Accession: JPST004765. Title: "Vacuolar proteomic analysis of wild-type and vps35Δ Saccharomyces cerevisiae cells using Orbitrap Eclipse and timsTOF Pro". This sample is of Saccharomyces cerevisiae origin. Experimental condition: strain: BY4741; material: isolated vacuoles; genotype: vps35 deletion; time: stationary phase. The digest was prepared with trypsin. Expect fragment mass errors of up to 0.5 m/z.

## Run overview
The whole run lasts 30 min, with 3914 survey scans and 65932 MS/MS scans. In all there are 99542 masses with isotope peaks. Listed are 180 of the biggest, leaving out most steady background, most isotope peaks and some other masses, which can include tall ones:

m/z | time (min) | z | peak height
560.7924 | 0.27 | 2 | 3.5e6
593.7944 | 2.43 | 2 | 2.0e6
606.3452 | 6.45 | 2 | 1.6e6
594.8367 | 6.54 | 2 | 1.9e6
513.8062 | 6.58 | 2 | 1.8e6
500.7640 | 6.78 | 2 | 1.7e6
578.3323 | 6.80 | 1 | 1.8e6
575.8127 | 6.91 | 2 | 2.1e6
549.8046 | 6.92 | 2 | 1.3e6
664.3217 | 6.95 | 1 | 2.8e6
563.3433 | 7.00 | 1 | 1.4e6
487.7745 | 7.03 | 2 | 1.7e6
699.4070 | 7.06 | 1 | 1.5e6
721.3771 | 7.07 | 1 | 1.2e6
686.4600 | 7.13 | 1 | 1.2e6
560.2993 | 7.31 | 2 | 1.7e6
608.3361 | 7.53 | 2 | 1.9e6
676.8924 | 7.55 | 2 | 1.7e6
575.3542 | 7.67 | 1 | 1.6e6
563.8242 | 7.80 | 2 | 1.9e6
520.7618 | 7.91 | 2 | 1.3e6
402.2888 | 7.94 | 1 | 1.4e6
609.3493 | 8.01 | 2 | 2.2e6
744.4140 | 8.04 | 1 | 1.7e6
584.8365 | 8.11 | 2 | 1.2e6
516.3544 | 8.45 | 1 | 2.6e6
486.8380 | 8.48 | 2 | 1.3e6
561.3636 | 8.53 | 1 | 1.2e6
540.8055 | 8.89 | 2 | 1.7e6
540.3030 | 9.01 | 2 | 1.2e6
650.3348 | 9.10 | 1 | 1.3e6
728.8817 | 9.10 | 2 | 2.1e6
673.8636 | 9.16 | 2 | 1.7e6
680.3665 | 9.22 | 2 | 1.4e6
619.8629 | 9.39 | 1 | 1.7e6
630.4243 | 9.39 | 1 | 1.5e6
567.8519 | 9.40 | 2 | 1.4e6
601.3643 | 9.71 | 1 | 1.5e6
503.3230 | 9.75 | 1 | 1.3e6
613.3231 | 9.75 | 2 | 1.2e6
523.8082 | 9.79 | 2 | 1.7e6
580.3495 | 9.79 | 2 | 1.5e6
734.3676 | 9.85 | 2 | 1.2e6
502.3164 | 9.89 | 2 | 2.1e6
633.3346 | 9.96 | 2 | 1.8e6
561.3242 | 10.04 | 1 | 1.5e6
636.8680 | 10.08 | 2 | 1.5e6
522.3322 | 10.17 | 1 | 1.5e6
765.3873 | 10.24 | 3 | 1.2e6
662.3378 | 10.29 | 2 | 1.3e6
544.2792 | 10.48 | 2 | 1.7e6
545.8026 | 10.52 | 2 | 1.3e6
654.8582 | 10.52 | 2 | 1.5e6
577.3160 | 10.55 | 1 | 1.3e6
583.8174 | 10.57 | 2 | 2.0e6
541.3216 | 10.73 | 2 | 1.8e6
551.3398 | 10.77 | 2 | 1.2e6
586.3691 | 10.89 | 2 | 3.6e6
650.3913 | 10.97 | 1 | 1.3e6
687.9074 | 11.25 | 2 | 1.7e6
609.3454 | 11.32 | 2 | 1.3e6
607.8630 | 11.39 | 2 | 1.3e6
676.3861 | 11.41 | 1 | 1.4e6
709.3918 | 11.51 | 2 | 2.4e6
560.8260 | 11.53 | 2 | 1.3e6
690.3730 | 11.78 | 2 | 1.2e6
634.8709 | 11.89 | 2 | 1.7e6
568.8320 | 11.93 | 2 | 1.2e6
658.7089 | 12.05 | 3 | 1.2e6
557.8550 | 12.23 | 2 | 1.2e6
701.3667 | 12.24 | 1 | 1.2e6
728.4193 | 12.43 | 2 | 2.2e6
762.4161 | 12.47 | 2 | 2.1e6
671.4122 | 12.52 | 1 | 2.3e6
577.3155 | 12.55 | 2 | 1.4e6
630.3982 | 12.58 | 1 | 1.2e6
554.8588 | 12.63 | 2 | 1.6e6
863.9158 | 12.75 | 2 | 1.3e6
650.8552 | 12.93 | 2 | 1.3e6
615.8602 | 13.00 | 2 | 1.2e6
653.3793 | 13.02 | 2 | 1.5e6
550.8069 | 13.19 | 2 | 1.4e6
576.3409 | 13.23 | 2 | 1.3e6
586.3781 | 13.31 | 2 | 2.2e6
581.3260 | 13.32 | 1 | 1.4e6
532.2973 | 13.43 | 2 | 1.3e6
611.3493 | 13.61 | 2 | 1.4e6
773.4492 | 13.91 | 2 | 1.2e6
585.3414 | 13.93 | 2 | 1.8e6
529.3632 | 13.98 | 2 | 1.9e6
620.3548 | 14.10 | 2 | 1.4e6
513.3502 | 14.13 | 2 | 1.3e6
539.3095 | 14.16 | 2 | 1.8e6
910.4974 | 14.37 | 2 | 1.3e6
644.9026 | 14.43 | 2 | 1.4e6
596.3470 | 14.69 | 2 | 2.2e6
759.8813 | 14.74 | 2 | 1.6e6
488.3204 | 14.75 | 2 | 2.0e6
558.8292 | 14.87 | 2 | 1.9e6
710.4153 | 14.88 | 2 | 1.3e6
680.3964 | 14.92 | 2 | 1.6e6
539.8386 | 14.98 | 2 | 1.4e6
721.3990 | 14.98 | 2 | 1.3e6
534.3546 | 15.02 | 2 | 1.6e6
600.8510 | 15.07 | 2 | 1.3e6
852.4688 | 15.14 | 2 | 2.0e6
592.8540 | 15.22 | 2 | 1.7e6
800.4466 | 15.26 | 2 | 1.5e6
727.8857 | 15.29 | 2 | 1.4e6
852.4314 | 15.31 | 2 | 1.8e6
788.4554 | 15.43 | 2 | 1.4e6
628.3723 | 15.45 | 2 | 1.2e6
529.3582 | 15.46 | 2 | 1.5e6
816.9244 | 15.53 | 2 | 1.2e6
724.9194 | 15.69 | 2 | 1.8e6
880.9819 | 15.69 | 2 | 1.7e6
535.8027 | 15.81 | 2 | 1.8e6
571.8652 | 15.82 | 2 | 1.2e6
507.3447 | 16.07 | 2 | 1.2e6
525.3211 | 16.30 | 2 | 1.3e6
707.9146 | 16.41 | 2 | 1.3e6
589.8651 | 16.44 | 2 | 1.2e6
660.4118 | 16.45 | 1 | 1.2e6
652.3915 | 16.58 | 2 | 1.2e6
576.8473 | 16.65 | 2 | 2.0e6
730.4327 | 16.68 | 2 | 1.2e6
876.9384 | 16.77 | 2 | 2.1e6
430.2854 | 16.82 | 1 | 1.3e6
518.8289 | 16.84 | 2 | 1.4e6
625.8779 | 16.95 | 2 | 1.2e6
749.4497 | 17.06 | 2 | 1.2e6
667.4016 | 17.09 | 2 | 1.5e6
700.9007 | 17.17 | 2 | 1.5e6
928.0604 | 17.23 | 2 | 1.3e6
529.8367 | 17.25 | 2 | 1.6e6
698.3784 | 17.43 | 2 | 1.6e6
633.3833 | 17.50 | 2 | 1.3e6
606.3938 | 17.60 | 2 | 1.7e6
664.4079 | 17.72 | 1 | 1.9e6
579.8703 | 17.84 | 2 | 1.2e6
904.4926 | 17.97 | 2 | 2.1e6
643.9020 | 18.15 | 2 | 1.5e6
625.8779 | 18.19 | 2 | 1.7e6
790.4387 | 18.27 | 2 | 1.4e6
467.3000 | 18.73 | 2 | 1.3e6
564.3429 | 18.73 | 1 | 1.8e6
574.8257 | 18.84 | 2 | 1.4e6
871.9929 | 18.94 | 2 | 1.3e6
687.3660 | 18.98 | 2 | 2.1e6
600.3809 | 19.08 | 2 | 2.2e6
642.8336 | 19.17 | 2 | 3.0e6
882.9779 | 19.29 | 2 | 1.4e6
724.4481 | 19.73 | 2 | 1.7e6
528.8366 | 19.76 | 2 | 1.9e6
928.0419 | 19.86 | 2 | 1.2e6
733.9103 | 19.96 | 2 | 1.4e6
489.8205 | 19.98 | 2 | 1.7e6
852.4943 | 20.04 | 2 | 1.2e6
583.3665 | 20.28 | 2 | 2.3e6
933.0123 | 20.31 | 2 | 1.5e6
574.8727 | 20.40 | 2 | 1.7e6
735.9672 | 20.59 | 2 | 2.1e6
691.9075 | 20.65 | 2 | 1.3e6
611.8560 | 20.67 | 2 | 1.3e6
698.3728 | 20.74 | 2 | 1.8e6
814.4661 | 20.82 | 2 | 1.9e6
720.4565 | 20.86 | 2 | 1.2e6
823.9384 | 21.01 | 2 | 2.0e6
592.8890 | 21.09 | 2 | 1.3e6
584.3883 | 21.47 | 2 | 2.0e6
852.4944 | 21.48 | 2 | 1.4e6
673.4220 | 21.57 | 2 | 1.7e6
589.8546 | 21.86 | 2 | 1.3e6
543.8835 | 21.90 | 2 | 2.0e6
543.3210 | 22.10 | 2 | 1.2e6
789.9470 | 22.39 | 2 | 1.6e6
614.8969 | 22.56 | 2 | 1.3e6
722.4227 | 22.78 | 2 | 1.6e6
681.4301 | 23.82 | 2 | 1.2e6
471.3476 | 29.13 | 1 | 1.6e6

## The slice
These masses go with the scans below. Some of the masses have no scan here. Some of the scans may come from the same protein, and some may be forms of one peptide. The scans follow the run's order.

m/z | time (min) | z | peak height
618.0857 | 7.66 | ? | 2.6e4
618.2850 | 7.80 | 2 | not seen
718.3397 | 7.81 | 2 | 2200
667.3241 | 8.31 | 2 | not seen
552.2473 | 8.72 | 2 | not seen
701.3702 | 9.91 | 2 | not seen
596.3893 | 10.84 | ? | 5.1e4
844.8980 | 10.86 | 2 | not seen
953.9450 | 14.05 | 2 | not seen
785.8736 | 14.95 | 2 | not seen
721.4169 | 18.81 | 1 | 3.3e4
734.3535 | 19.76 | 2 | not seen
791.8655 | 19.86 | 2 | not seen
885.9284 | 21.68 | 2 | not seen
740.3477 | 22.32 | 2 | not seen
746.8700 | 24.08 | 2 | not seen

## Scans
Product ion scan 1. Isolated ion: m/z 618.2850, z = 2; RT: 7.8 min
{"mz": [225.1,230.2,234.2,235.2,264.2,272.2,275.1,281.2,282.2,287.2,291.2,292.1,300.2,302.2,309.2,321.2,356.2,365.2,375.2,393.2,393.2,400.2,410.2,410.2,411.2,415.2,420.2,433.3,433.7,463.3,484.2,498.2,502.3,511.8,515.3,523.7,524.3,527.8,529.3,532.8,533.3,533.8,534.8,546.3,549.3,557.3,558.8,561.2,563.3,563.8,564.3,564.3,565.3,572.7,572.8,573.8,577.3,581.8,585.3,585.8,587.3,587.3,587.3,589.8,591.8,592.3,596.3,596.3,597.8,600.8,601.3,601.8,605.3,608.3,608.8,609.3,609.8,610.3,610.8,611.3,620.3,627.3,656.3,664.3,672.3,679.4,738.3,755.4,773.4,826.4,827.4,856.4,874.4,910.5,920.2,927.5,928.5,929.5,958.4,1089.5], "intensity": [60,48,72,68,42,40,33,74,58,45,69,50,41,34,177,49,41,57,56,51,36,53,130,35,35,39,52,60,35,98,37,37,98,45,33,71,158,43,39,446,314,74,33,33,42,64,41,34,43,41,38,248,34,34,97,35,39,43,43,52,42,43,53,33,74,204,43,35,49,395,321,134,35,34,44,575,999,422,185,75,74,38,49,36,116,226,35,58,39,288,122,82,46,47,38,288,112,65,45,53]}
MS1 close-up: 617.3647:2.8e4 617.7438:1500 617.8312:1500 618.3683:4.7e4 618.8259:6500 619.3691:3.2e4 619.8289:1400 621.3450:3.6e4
Peak annotations:
234.2 → y2
463.3 → y4
564.3 → y5
679.4 → y6
826.4 → y7
927.5 → y8
532.8 → y9++
309.2 → b3
410.2 → b4
557.3 → b5
672.3 → b6
773.4 → b7
874.4 → b8
1089.5 → b10
546.3 → y5-H2O
910.5 → y8-NH3
291.2 → b3-H2O
393.2 → b4-NH3
755.4 → b7-H2O
856.4 → b8-H2O
281.2 → a3
609.3 → precursor-H2O++
565.3 → y5 isotope
827.4 → y7 isotope
928.5 → y8 isotope
Leading candidate: GNHTFDTTQSK
Match confidence: confident, 99%
Runners-up: nothing close

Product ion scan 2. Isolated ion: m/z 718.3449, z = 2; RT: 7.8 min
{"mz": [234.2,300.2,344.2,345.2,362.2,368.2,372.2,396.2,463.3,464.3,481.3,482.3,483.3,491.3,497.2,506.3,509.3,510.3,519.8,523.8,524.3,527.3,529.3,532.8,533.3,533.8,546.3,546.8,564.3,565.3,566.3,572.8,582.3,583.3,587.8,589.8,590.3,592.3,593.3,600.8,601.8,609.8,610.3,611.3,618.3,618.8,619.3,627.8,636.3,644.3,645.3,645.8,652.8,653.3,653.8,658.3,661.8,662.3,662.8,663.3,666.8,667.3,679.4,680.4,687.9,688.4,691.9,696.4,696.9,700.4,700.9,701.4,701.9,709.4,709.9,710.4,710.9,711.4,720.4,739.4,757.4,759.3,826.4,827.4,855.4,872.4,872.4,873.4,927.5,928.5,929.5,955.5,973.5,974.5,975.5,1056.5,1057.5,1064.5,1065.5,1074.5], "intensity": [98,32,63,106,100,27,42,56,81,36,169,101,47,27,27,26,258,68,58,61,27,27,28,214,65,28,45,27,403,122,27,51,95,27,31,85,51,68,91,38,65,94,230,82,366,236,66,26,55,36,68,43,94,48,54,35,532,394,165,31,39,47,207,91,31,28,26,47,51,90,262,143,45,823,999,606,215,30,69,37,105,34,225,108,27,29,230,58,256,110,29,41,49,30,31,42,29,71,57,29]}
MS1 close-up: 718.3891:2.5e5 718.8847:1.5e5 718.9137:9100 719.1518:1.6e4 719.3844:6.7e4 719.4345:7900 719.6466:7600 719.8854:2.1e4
Against scan 1, the neutral mass is about 200.12 Da heavier. Shared peaks include that scan's y2, y4, y5, y6, y7, y8 and y9++. Shifted by that mass: that scan's b3 to 509.3 (b5 here), b4 to 610.3 (b6 here), b5 to 757.4 (b7 here), b6 to 872.4 (b8 here), b7 to 973.5 (b9 here).
Peak annotations:
234.2 → y2
362.2 → y3
463.3 → y4
564.3 → y5
679.4 → y6
826.4 → y7
927.5 → y8
1064.5 → y9
532.8 → y9++
589.8 → y10++
618.3 → y11++
661.8 → y12++
372.2 → b4
509.3 → b5
610.3 → b6
757.4 → b7
872.4 → b8
973.5 → b9
1074.5 → b10
345.2 → y3-NH3
546.3 → y5-H2O
652.8 → y12-H2O++
491.3 → b5-H2O
592.3 → b6-H2O
593.3 → b6-NH3
739.4 → b7-H2O
855.4 → b8-NH3
955.5 → b9-H2O
1056.5 → b10-H2O
481.3 → a5
582.3 → a6
709.4 → precursor-H2O++
510.3 → b5 isotope
565.3 → y5 isotope
611.3 → b6 isotope
680.4 → y6 isotope
827.4 → y7 isotope
873.4 → b8 isotope
928.5 → y8 isotope
974.5 → b9 isotope
1065.5 → y9 isotope
Leading candidate: LSGNHTFDTTQSK
Match confidence: confident, 99%
Runners-up: nothing close

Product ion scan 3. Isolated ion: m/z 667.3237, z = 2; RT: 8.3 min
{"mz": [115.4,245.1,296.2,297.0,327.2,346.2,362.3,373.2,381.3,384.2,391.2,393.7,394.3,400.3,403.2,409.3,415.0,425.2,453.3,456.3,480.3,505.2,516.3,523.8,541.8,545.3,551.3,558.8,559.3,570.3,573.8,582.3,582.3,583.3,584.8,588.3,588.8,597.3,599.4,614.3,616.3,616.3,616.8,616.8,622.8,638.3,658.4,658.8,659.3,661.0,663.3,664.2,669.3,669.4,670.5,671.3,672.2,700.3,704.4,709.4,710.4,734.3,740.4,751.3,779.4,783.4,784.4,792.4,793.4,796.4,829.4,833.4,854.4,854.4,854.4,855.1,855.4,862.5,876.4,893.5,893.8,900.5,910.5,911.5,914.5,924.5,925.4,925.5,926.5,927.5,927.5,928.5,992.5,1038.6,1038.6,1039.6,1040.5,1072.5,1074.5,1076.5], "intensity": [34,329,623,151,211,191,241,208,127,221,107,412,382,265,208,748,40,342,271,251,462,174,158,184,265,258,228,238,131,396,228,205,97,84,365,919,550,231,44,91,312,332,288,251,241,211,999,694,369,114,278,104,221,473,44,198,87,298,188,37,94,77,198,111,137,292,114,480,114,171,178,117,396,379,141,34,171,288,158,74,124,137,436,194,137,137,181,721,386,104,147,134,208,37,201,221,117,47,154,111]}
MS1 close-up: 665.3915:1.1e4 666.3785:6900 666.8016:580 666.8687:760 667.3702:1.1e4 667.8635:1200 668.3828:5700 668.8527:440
Peak annotations:
425.2 → y3
783.4 → y7
854.4 → y8
925.5 → y9
1038.6 → y10
588.3 → y11++
616.8 → y12++
296.2 → b3
409.3 → b4
480.3 → b5
551.3 → b6
1072.5 → b11
391.2 → b4-H2O
792.4 → b9-H2O
381.3 → a4
658.4 → precursor-H2O++
784.4 → y7 isotope
793.4 → b9-H2O isotope
926.5 → y9 isotope
Leading candidate: TGHIAADGSVYN(deam)K
Match confidence: probable, 90%
Runners-up: nothing close

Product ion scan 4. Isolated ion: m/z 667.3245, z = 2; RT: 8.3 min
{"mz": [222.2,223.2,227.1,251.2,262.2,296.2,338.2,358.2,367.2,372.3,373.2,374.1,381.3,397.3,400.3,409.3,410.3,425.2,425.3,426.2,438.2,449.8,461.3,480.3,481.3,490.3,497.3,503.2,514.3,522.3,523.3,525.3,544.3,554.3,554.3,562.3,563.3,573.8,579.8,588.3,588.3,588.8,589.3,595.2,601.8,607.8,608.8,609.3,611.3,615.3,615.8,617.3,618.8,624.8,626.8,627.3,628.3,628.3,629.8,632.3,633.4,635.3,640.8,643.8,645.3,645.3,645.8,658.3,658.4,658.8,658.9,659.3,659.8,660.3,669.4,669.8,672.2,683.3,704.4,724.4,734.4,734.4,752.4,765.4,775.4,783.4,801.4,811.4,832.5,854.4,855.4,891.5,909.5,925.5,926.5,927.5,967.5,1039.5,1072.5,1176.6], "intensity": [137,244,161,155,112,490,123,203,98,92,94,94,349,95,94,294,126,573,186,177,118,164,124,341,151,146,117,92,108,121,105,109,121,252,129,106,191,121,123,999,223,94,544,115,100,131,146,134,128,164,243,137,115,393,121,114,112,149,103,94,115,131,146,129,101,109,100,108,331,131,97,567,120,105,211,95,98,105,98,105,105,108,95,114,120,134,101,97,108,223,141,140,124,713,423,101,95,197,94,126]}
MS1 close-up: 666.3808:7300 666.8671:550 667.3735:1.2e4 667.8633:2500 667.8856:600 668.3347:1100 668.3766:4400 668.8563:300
The same precursor as scan 3 and at about the same time. Shared peaks include scan 3's b4, b5, b11, y3, y7, y8, y9 and y11++.
Peak annotations:
262.2 → y2
425.2 → y3
611.3 → y5
783.4 → y7
854.4 → y8
925.5 → y9
588.3 → y11++
296.2 → b3
409.3 → b4
480.3 → b5
909.5 → b10
1072.5 → b11
765.4 → y7-H2O
891.5 → b10-H2O
381.3 → a4
658.4 → precursor-H2O++
481.3 → b5 isotope
855.4 → y8 isotope
926.5 → y9 isotope
Leading candidate: TGHIAADGSVYN(deam)K
Match confidence: probable, 90%
Runners-up: nothing close

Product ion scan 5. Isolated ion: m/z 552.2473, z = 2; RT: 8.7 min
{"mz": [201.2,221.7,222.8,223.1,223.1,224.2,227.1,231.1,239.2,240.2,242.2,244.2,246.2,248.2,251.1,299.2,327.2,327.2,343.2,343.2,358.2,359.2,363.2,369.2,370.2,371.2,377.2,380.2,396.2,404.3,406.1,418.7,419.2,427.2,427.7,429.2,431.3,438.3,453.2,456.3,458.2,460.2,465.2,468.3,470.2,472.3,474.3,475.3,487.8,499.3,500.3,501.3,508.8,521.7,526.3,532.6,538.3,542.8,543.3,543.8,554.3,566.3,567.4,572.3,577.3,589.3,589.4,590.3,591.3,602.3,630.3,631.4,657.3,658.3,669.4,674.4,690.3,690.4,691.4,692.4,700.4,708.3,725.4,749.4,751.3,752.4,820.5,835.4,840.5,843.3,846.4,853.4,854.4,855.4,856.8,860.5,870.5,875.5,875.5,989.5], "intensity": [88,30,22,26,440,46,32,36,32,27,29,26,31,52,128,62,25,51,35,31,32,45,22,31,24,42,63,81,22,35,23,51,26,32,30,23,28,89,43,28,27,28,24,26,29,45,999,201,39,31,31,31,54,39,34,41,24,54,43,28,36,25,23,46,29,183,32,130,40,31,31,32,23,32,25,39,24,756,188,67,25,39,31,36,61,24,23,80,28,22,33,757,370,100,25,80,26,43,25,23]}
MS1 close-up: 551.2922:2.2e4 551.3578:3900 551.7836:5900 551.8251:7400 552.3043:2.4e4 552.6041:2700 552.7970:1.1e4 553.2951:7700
Peak annotations:
248.2 → y2
377.2 → y3
474.3 → y4
589.3 → y5
690.4 → y6
853.4 → y7
251.1 → b2
630.3 → b5
231.1 → y2-NH3
359.2 → y3-H2O
456.3 → y4-H2O
572.3 → y5-NH3
835.4 → y7-H2O
396.2 → b3-H2O
223.1 → a2
475.3 → y4 isotope
691.4 → y6 isotope
854.4 → y7 isotope
Leading candidate: SYYTDPETK
Match confidence: confident, 99%
Runners-up: nothing close

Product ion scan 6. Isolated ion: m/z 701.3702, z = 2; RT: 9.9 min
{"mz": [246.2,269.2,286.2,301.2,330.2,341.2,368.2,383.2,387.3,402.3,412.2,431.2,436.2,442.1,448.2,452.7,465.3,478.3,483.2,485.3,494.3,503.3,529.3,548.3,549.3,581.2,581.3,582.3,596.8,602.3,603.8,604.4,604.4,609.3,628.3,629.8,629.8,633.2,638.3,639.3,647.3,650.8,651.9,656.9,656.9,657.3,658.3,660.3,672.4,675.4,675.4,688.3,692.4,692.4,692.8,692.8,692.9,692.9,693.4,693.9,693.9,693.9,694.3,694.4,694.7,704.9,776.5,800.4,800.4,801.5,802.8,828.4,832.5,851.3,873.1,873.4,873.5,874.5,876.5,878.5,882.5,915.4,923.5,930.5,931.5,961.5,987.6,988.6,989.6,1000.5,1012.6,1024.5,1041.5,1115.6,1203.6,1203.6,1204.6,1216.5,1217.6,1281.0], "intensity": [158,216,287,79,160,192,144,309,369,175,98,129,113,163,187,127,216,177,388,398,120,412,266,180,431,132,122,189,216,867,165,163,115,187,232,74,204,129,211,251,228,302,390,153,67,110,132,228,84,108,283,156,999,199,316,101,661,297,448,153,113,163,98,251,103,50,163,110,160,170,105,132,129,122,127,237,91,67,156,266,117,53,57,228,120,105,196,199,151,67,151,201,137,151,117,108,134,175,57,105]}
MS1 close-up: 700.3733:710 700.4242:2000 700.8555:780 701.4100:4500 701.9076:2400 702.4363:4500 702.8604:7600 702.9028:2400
Peak annotations:
503.3 → y4
604.4 → y5
675.4 → y6
776.5 → y7
873.4 → y8
930.5 → y9
987.6 → y10
494.3 → y10++
1203.6 → y12
602.3 → y12++
651.9 → y13++
286.2 → b3
529.3 → b6
1012.6 → b11
387.3 → a4
485.3 → y4-H2O or y10-H2O++
692.4 → precursor-H2O++
931.5 → y9 isotope
Leading candidate: VVSEGGPTATIQSR
Match confidence: confident, 99%
Runners-up: nothing close

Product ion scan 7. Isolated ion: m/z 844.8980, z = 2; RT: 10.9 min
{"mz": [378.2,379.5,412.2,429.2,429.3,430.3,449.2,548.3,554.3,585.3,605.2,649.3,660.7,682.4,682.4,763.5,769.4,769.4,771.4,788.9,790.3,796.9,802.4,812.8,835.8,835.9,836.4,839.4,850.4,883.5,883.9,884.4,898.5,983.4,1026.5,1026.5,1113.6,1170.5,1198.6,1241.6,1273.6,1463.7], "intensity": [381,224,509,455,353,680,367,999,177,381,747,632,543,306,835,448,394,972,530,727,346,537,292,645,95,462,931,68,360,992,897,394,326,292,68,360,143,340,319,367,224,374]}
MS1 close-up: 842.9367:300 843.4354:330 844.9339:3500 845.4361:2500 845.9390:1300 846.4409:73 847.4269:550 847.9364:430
Peak annotations:
429.2 → y4
585.3 → y5
682.4 → y6
769.4 → y7
1026.5 → y9
763.5 → y14++
378.2 → b3
449.2 → b4
548.3 → b5
835.9 → precursor-H2O++
Leading candidate: YDVAVDEQSPRPGQQ
Match confidence: confident, 98%
Runners-up: nothing close

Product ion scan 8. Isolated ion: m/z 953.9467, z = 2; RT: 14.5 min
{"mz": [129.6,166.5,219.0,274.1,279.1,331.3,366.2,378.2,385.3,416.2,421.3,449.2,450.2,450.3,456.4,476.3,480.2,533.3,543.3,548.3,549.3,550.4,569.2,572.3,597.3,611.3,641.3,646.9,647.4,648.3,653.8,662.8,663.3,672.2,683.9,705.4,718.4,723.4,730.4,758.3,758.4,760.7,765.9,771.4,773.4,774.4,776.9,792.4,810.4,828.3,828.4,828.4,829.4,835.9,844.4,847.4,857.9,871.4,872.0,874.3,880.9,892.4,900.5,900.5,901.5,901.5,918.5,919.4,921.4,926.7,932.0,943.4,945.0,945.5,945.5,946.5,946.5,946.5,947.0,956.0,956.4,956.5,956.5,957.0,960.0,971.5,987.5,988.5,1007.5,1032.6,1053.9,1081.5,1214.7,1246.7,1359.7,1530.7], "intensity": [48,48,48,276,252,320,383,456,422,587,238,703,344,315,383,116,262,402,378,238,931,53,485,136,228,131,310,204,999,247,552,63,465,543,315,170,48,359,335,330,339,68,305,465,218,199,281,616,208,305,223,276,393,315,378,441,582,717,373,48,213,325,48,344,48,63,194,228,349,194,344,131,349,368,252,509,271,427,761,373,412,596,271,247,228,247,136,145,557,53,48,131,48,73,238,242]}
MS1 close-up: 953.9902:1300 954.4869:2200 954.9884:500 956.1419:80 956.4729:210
Against scan 7, this peptide measures about 218.10 Da heavier. The peaks in common include scan 7's b3, b4 and b5. Shifted by that mass: that scan's y4 to 647.4 (y6 here), y6 to 900.5 (y8 here), y7 to 987.5 (y9 here).
Peak annotations:
647.4 → y6
900.5 → y8
987.5 → y9
1359.7 → y12
279.1 → b2
378.2 → b3
449.2 → b4
548.3 → b5
663.3 → b6
792.4 → b7
1007.5 → b9
835.9 → b15++
871.4 → b16++
476.3 → y4-NH3
421.3 → a4
945.0 → precursor-H2O++
648.3 → y6 isotope
901.5 → y8 isotope
Leading candidate: YDVAVDEQSPRPGQQAF
Match confidence: confident, 99%
Runners-up: nothing close

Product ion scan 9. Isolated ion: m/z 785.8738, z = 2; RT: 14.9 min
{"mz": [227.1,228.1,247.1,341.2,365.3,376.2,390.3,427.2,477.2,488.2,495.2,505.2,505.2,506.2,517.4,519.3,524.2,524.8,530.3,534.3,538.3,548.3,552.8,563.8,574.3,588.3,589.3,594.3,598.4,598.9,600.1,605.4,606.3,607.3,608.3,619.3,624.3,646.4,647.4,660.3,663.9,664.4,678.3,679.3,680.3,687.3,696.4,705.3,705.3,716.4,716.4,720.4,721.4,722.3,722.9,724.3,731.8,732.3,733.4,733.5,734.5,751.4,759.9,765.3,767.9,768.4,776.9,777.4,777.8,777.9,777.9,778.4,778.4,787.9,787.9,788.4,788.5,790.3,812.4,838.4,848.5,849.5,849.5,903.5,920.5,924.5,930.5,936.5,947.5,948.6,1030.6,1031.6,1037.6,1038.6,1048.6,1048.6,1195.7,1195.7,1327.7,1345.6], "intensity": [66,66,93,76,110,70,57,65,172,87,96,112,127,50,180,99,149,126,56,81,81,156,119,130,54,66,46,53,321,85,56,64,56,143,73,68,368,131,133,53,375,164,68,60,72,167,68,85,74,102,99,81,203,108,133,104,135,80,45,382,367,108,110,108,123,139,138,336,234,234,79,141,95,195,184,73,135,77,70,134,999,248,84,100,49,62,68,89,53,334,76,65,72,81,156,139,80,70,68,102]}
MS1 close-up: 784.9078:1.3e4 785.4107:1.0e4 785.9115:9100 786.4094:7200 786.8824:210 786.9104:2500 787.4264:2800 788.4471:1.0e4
Peak annotations:
517.4 → y4
646.4 → y5
733.5 → y6
848.5 → y7
947.5 → y8
1048.6 → y9
524.8 → y9++
1195.7 → y10
598.4 → y10++
663.9 → y11++
721.4 → y12++
376.2 → b3
624.3 → b5
838.4 → b7
716.4 → y6-NH3
930.5 → y8-NH3
1030.6 → y9-H2O
227.1 → b2-H2O
228.1 → b2-NH3
505.2 → b4-H2O
705.3 → b6-H2O
495.2 → a4
776.9 → precursor-H2O++
849.5 → y7 isotope
Leading candidate: EDMFTVDSETLRK
Match confidence: confident, 99%
Runners-up: nothing close

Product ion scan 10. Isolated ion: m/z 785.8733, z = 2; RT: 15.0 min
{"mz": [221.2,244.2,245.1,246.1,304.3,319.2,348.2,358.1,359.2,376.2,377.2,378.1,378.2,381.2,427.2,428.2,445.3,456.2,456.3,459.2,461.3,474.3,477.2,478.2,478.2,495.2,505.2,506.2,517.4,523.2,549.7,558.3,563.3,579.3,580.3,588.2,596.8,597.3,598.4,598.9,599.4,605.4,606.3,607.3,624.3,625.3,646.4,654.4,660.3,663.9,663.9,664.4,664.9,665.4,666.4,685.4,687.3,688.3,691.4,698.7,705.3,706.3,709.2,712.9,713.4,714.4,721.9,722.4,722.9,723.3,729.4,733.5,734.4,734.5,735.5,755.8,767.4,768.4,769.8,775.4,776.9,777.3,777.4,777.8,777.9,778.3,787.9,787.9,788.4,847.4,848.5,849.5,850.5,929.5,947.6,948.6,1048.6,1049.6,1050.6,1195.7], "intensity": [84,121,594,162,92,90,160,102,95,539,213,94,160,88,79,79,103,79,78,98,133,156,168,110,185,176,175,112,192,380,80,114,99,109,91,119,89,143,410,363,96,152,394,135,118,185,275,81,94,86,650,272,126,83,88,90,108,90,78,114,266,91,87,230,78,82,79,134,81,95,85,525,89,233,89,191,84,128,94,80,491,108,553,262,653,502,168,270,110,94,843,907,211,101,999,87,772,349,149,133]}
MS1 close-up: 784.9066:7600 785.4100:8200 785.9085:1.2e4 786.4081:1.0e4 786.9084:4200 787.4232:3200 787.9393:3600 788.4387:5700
Same precursor as scan 9 and at about the same time. Shared peaks include scan 9's y5, y6, y7, y8, y9, y10, y10++ and y11++.
Peak annotations:
517.4 → y4
646.4 → y5
733.5 → y6
848.5 → y7
947.6 → y8
474.3 → y8++
1048.6 → y9
1195.7 → y10
598.4 → y10++
663.9 → y11++
245.1 → b2
376.2 → b3
523.2 → b4
624.3 → b5
929.5 → y8-H2O
358.1 → b3-H2O
505.2 → b4-H2O
606.3 → b5-H2O
705.3 → b6-H2O
348.2 → a3
495.2 → a4
776.9 → precursor-H2O++
607.3 → b5-H2O isotope
706.3 → b6-H2O isotope
734.4 → y6 isotope
948.6 → y8 isotope
1049.6 → y9 isotope
Leading candidate: EDMFTVDSETLRK
Match confidence: confident, 99%
Runners-up: nothing close

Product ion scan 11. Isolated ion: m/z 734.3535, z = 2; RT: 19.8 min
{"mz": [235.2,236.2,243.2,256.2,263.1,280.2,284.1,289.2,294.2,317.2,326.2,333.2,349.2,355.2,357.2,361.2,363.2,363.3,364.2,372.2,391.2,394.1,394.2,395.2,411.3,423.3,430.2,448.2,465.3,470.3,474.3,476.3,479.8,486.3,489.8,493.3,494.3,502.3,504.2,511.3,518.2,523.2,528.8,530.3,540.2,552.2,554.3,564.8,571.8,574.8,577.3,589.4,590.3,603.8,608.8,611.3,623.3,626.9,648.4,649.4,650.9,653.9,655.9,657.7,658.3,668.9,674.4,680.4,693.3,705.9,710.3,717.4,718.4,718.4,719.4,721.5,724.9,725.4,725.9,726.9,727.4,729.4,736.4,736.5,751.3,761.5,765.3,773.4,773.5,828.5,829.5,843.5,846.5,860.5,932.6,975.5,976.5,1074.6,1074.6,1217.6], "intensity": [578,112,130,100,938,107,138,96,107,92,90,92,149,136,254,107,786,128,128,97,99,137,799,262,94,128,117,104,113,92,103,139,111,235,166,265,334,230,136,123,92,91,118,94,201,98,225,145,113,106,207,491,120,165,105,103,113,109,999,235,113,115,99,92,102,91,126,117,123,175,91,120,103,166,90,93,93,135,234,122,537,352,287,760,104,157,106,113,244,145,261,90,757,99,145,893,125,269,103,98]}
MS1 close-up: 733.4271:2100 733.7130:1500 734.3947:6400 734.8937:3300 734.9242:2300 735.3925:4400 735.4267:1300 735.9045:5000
Peak annotations:
363.2 → y3
476.3 → y4
589.4 → y5
718.4 → y6
846.5 → y7
975.5 → y8
1074.6 → y9
263.1 → b2
394.2 → b3
493.3 → b4
828.5 → y7-H2O
829.5 → y7-NH3
235.2 → a2
465.3 → a4
725.4 → precursor-H2O++
395.2 → b3 isotope
590.3 → y5 isotope
719.4 → y6 isotope
976.5 → y8 isotope
Leading candidate: DFMVEQELLN(deam)TK
Match confidence: probable, 95%
Runners-up: nothing close

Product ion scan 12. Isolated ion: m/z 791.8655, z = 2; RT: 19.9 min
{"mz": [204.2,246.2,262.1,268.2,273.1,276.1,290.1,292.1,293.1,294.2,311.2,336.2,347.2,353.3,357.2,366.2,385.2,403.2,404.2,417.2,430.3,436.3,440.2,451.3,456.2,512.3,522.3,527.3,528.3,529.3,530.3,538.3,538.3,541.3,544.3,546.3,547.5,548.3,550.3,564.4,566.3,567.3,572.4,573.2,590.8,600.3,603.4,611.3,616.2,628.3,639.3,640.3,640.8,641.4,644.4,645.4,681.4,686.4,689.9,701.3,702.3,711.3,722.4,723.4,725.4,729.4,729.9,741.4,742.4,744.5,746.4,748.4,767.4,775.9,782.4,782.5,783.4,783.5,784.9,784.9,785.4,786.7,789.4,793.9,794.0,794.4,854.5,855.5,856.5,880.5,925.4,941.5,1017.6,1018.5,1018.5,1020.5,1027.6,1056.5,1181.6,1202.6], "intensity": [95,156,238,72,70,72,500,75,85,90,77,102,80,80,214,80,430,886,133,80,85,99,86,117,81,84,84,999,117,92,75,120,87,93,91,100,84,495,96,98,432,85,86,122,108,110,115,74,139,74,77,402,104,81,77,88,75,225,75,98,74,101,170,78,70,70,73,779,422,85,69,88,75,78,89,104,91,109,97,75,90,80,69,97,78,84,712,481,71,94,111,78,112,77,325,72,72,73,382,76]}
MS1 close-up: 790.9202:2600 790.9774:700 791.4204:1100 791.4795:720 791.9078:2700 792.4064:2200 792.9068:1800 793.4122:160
Peak annotations:
527.3 → y4
640.3 → y5
741.4 → y6
854.5 → y7
1017.6 → y8
590.8 → y9++
290.1 → b2
403.2 → b3
566.3 → b4
729.4 → b5
1056.5 → b8
292.1 → y2-H2O
273.1 → b2-NH3
385.2 → b3-H2O
548.3 → b4-H2O
711.3 → b5-H2O
925.4 → b7-H2O
262.1 → a2
538.3 → a4
701.3 → a5
404.2 → b3 isotope
528.3 → y4 isotope
567.3 → b4 isotope
742.4 → y6 isotope
855.5 → y7 isotope
1018.5 → y8 isotope
Leading candidate: EC(cam)LYYLTIGC(cam)YK
Match confidence: confident, 99%
Runners-up: nothing close

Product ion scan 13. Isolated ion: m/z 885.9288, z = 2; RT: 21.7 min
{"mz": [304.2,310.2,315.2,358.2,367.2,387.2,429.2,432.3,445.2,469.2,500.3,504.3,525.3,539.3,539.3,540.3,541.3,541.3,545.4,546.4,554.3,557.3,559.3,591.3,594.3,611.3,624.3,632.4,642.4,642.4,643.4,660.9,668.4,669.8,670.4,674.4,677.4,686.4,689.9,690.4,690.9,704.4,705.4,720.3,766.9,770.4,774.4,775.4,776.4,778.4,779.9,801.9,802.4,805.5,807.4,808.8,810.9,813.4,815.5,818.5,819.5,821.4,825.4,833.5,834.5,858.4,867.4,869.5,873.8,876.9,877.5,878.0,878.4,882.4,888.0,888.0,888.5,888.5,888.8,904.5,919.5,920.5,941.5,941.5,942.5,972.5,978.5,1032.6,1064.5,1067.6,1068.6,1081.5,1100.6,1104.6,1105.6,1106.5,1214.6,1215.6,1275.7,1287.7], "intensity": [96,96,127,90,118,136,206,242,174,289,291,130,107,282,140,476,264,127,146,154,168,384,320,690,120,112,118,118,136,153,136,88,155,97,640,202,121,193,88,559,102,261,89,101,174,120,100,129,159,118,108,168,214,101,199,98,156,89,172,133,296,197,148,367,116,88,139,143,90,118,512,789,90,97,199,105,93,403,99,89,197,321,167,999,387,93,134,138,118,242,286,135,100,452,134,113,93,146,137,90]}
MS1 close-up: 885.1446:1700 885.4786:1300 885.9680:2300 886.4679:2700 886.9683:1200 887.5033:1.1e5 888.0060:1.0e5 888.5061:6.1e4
Peak annotations:
504.3 → y4
591.3 → y5
690.4 → y6
904.5 → y8
1067.6 → y9
1214.6 → y10
778.4 → y14++
315.2 → b4
429.2 → b5
557.3 → b7
704.4 → b8
867.4 → b9
1081.5 → b11
469.2 → b6-NH3
539.3 → b7-H2O
540.3 → b7-NH3
686.4 → b8-H2O
1064.5 → b11-NH3
876.9 → precursor-H2O++
705.4 → b8 isotope
Leading candidate: GTGVNGAFYDVVSDIEK
Match confidence: confident, 99%
Runners-up: nothing close

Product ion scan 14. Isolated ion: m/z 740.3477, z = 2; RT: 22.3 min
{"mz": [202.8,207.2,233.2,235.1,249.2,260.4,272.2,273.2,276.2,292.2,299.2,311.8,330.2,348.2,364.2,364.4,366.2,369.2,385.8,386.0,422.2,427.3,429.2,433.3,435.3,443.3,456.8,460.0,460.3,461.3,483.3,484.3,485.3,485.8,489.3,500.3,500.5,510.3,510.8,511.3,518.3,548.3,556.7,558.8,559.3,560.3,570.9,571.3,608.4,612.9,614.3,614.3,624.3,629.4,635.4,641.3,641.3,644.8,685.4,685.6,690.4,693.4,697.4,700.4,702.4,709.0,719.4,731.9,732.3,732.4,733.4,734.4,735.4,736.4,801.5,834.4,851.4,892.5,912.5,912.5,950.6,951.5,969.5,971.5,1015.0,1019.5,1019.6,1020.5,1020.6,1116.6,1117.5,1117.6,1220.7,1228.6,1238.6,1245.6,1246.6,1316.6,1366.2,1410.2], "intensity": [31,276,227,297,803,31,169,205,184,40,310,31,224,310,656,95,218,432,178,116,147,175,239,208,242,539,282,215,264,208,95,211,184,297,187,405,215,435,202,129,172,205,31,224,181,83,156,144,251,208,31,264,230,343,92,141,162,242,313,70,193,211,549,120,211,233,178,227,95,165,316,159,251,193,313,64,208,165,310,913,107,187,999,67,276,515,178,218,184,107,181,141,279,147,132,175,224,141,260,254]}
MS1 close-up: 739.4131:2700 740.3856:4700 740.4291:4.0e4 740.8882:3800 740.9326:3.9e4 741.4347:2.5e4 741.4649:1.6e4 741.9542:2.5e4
Peak annotations:
272.2 → y2
500.3 → y4
629.4 → y5
912.5 → y7
456.8 → y7++
969.5 → y8
1116.6 → y9
558.8 → y9++
1245.6 → y10
235.1 → b2
364.2 → b3
511.3 → b4
851.4 → b7
951.5 → y8-H2O
1228.6 → y10-NH3
614.3 → y10-H2O++
834.4 → b7-NH3
207.2 → a2
483.3 → a4 or y4-NH3
Leading candidate: SFEFGPWEDIPR
Match confidence: confident, 99%
Runners-up: nothing close

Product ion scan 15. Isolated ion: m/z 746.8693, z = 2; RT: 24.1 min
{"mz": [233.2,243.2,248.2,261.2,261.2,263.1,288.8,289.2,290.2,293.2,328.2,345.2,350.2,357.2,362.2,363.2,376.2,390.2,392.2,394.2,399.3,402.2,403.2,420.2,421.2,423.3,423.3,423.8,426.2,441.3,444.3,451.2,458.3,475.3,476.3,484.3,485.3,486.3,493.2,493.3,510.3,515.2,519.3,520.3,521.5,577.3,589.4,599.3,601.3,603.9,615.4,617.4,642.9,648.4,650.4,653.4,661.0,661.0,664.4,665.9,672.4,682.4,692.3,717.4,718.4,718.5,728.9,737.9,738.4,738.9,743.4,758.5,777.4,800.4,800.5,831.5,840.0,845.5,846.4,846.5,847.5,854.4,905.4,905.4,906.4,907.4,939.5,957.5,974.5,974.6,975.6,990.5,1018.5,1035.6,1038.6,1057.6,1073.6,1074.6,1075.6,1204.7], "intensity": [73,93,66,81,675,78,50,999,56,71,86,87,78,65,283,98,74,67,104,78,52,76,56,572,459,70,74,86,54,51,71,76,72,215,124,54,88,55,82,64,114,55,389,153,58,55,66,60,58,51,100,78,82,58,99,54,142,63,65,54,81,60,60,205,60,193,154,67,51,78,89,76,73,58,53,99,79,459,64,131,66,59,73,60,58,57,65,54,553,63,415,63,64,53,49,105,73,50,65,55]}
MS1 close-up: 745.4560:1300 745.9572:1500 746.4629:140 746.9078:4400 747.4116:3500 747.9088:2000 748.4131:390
Peak annotations:
248.2 → y2
362.2 → y3
475.3 → y4
717.4 → y6
845.5 → y7
974.5 → y8
1073.6 → y9
1204.7 → y10
289.2 → b2
420.2 → b3
519.3 → b4
648.4 → b5
905.4 → b7
1018.5 → b8
345.2 → y3-NH3
458.3 → y4-NH3
957.5 → y8-NH3
402.2 → b3-H2O
261.2 → a2
392.2 → a3
990.5 → a8
363.2 → y3 isotope
520.3 → b4 isotope
718.4 → y6 isotope
846.4 → y7 isotope
1074.6 → y9 isotope
Leading candidate: (+26)-DFMVEQELLNTK
Match confidence: probable, 85%
Runners-up: nothing close

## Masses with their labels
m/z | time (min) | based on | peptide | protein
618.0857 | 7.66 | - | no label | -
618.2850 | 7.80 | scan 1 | GNHTFDTTQSK | HXK1
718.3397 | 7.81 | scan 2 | LSGNHTFDTTQSK | HXK1
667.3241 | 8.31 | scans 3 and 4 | TGHIAADGSVYN(deam)K | HXK1
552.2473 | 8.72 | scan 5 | SYYTDPETK | HXK1 (or a close relative)
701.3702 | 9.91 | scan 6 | VVSEGGPTATIQSR | FIS1
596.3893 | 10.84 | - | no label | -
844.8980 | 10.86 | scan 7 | YDVAVDEQSPRPGQQ | HXK1
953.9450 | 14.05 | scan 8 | YDVAVDEQSPRPGQQAF | HXK1
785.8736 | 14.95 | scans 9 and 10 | EDMFTVDSETLRK | HXK1
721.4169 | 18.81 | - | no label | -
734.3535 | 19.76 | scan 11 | DFMVEQELLN(deam)TK | HXK1
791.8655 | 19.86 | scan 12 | EC(cam)LYYLTIGC(cam)YK | FIS1
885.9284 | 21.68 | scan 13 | GTGVNGAFYDVVSDIEK | HXK1
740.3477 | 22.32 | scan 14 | SFEFGPWEDIPR | OST1
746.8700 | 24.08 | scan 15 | (+26)-DFMVEQELLNTK | HXK1

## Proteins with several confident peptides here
- Scans 1, 2, 3, 4, 5, 7, 8, 9, 10, 11, 13 and 15: 9 peptides of Hexokinase-1 (HXK1, P04806). These scans cover residues 31-43, 99-111, 137-148, 219-227, 233-249, 285-301 and 411-423 of its 485 residues. 1 of the peptides could also come from a close relative.
- Scans 6 and 12: 2 peptides of Mitochondrial fission 1 protein (FIS1, P40515). These scans cover residues 29-42 and 78-89 of its 155 residues.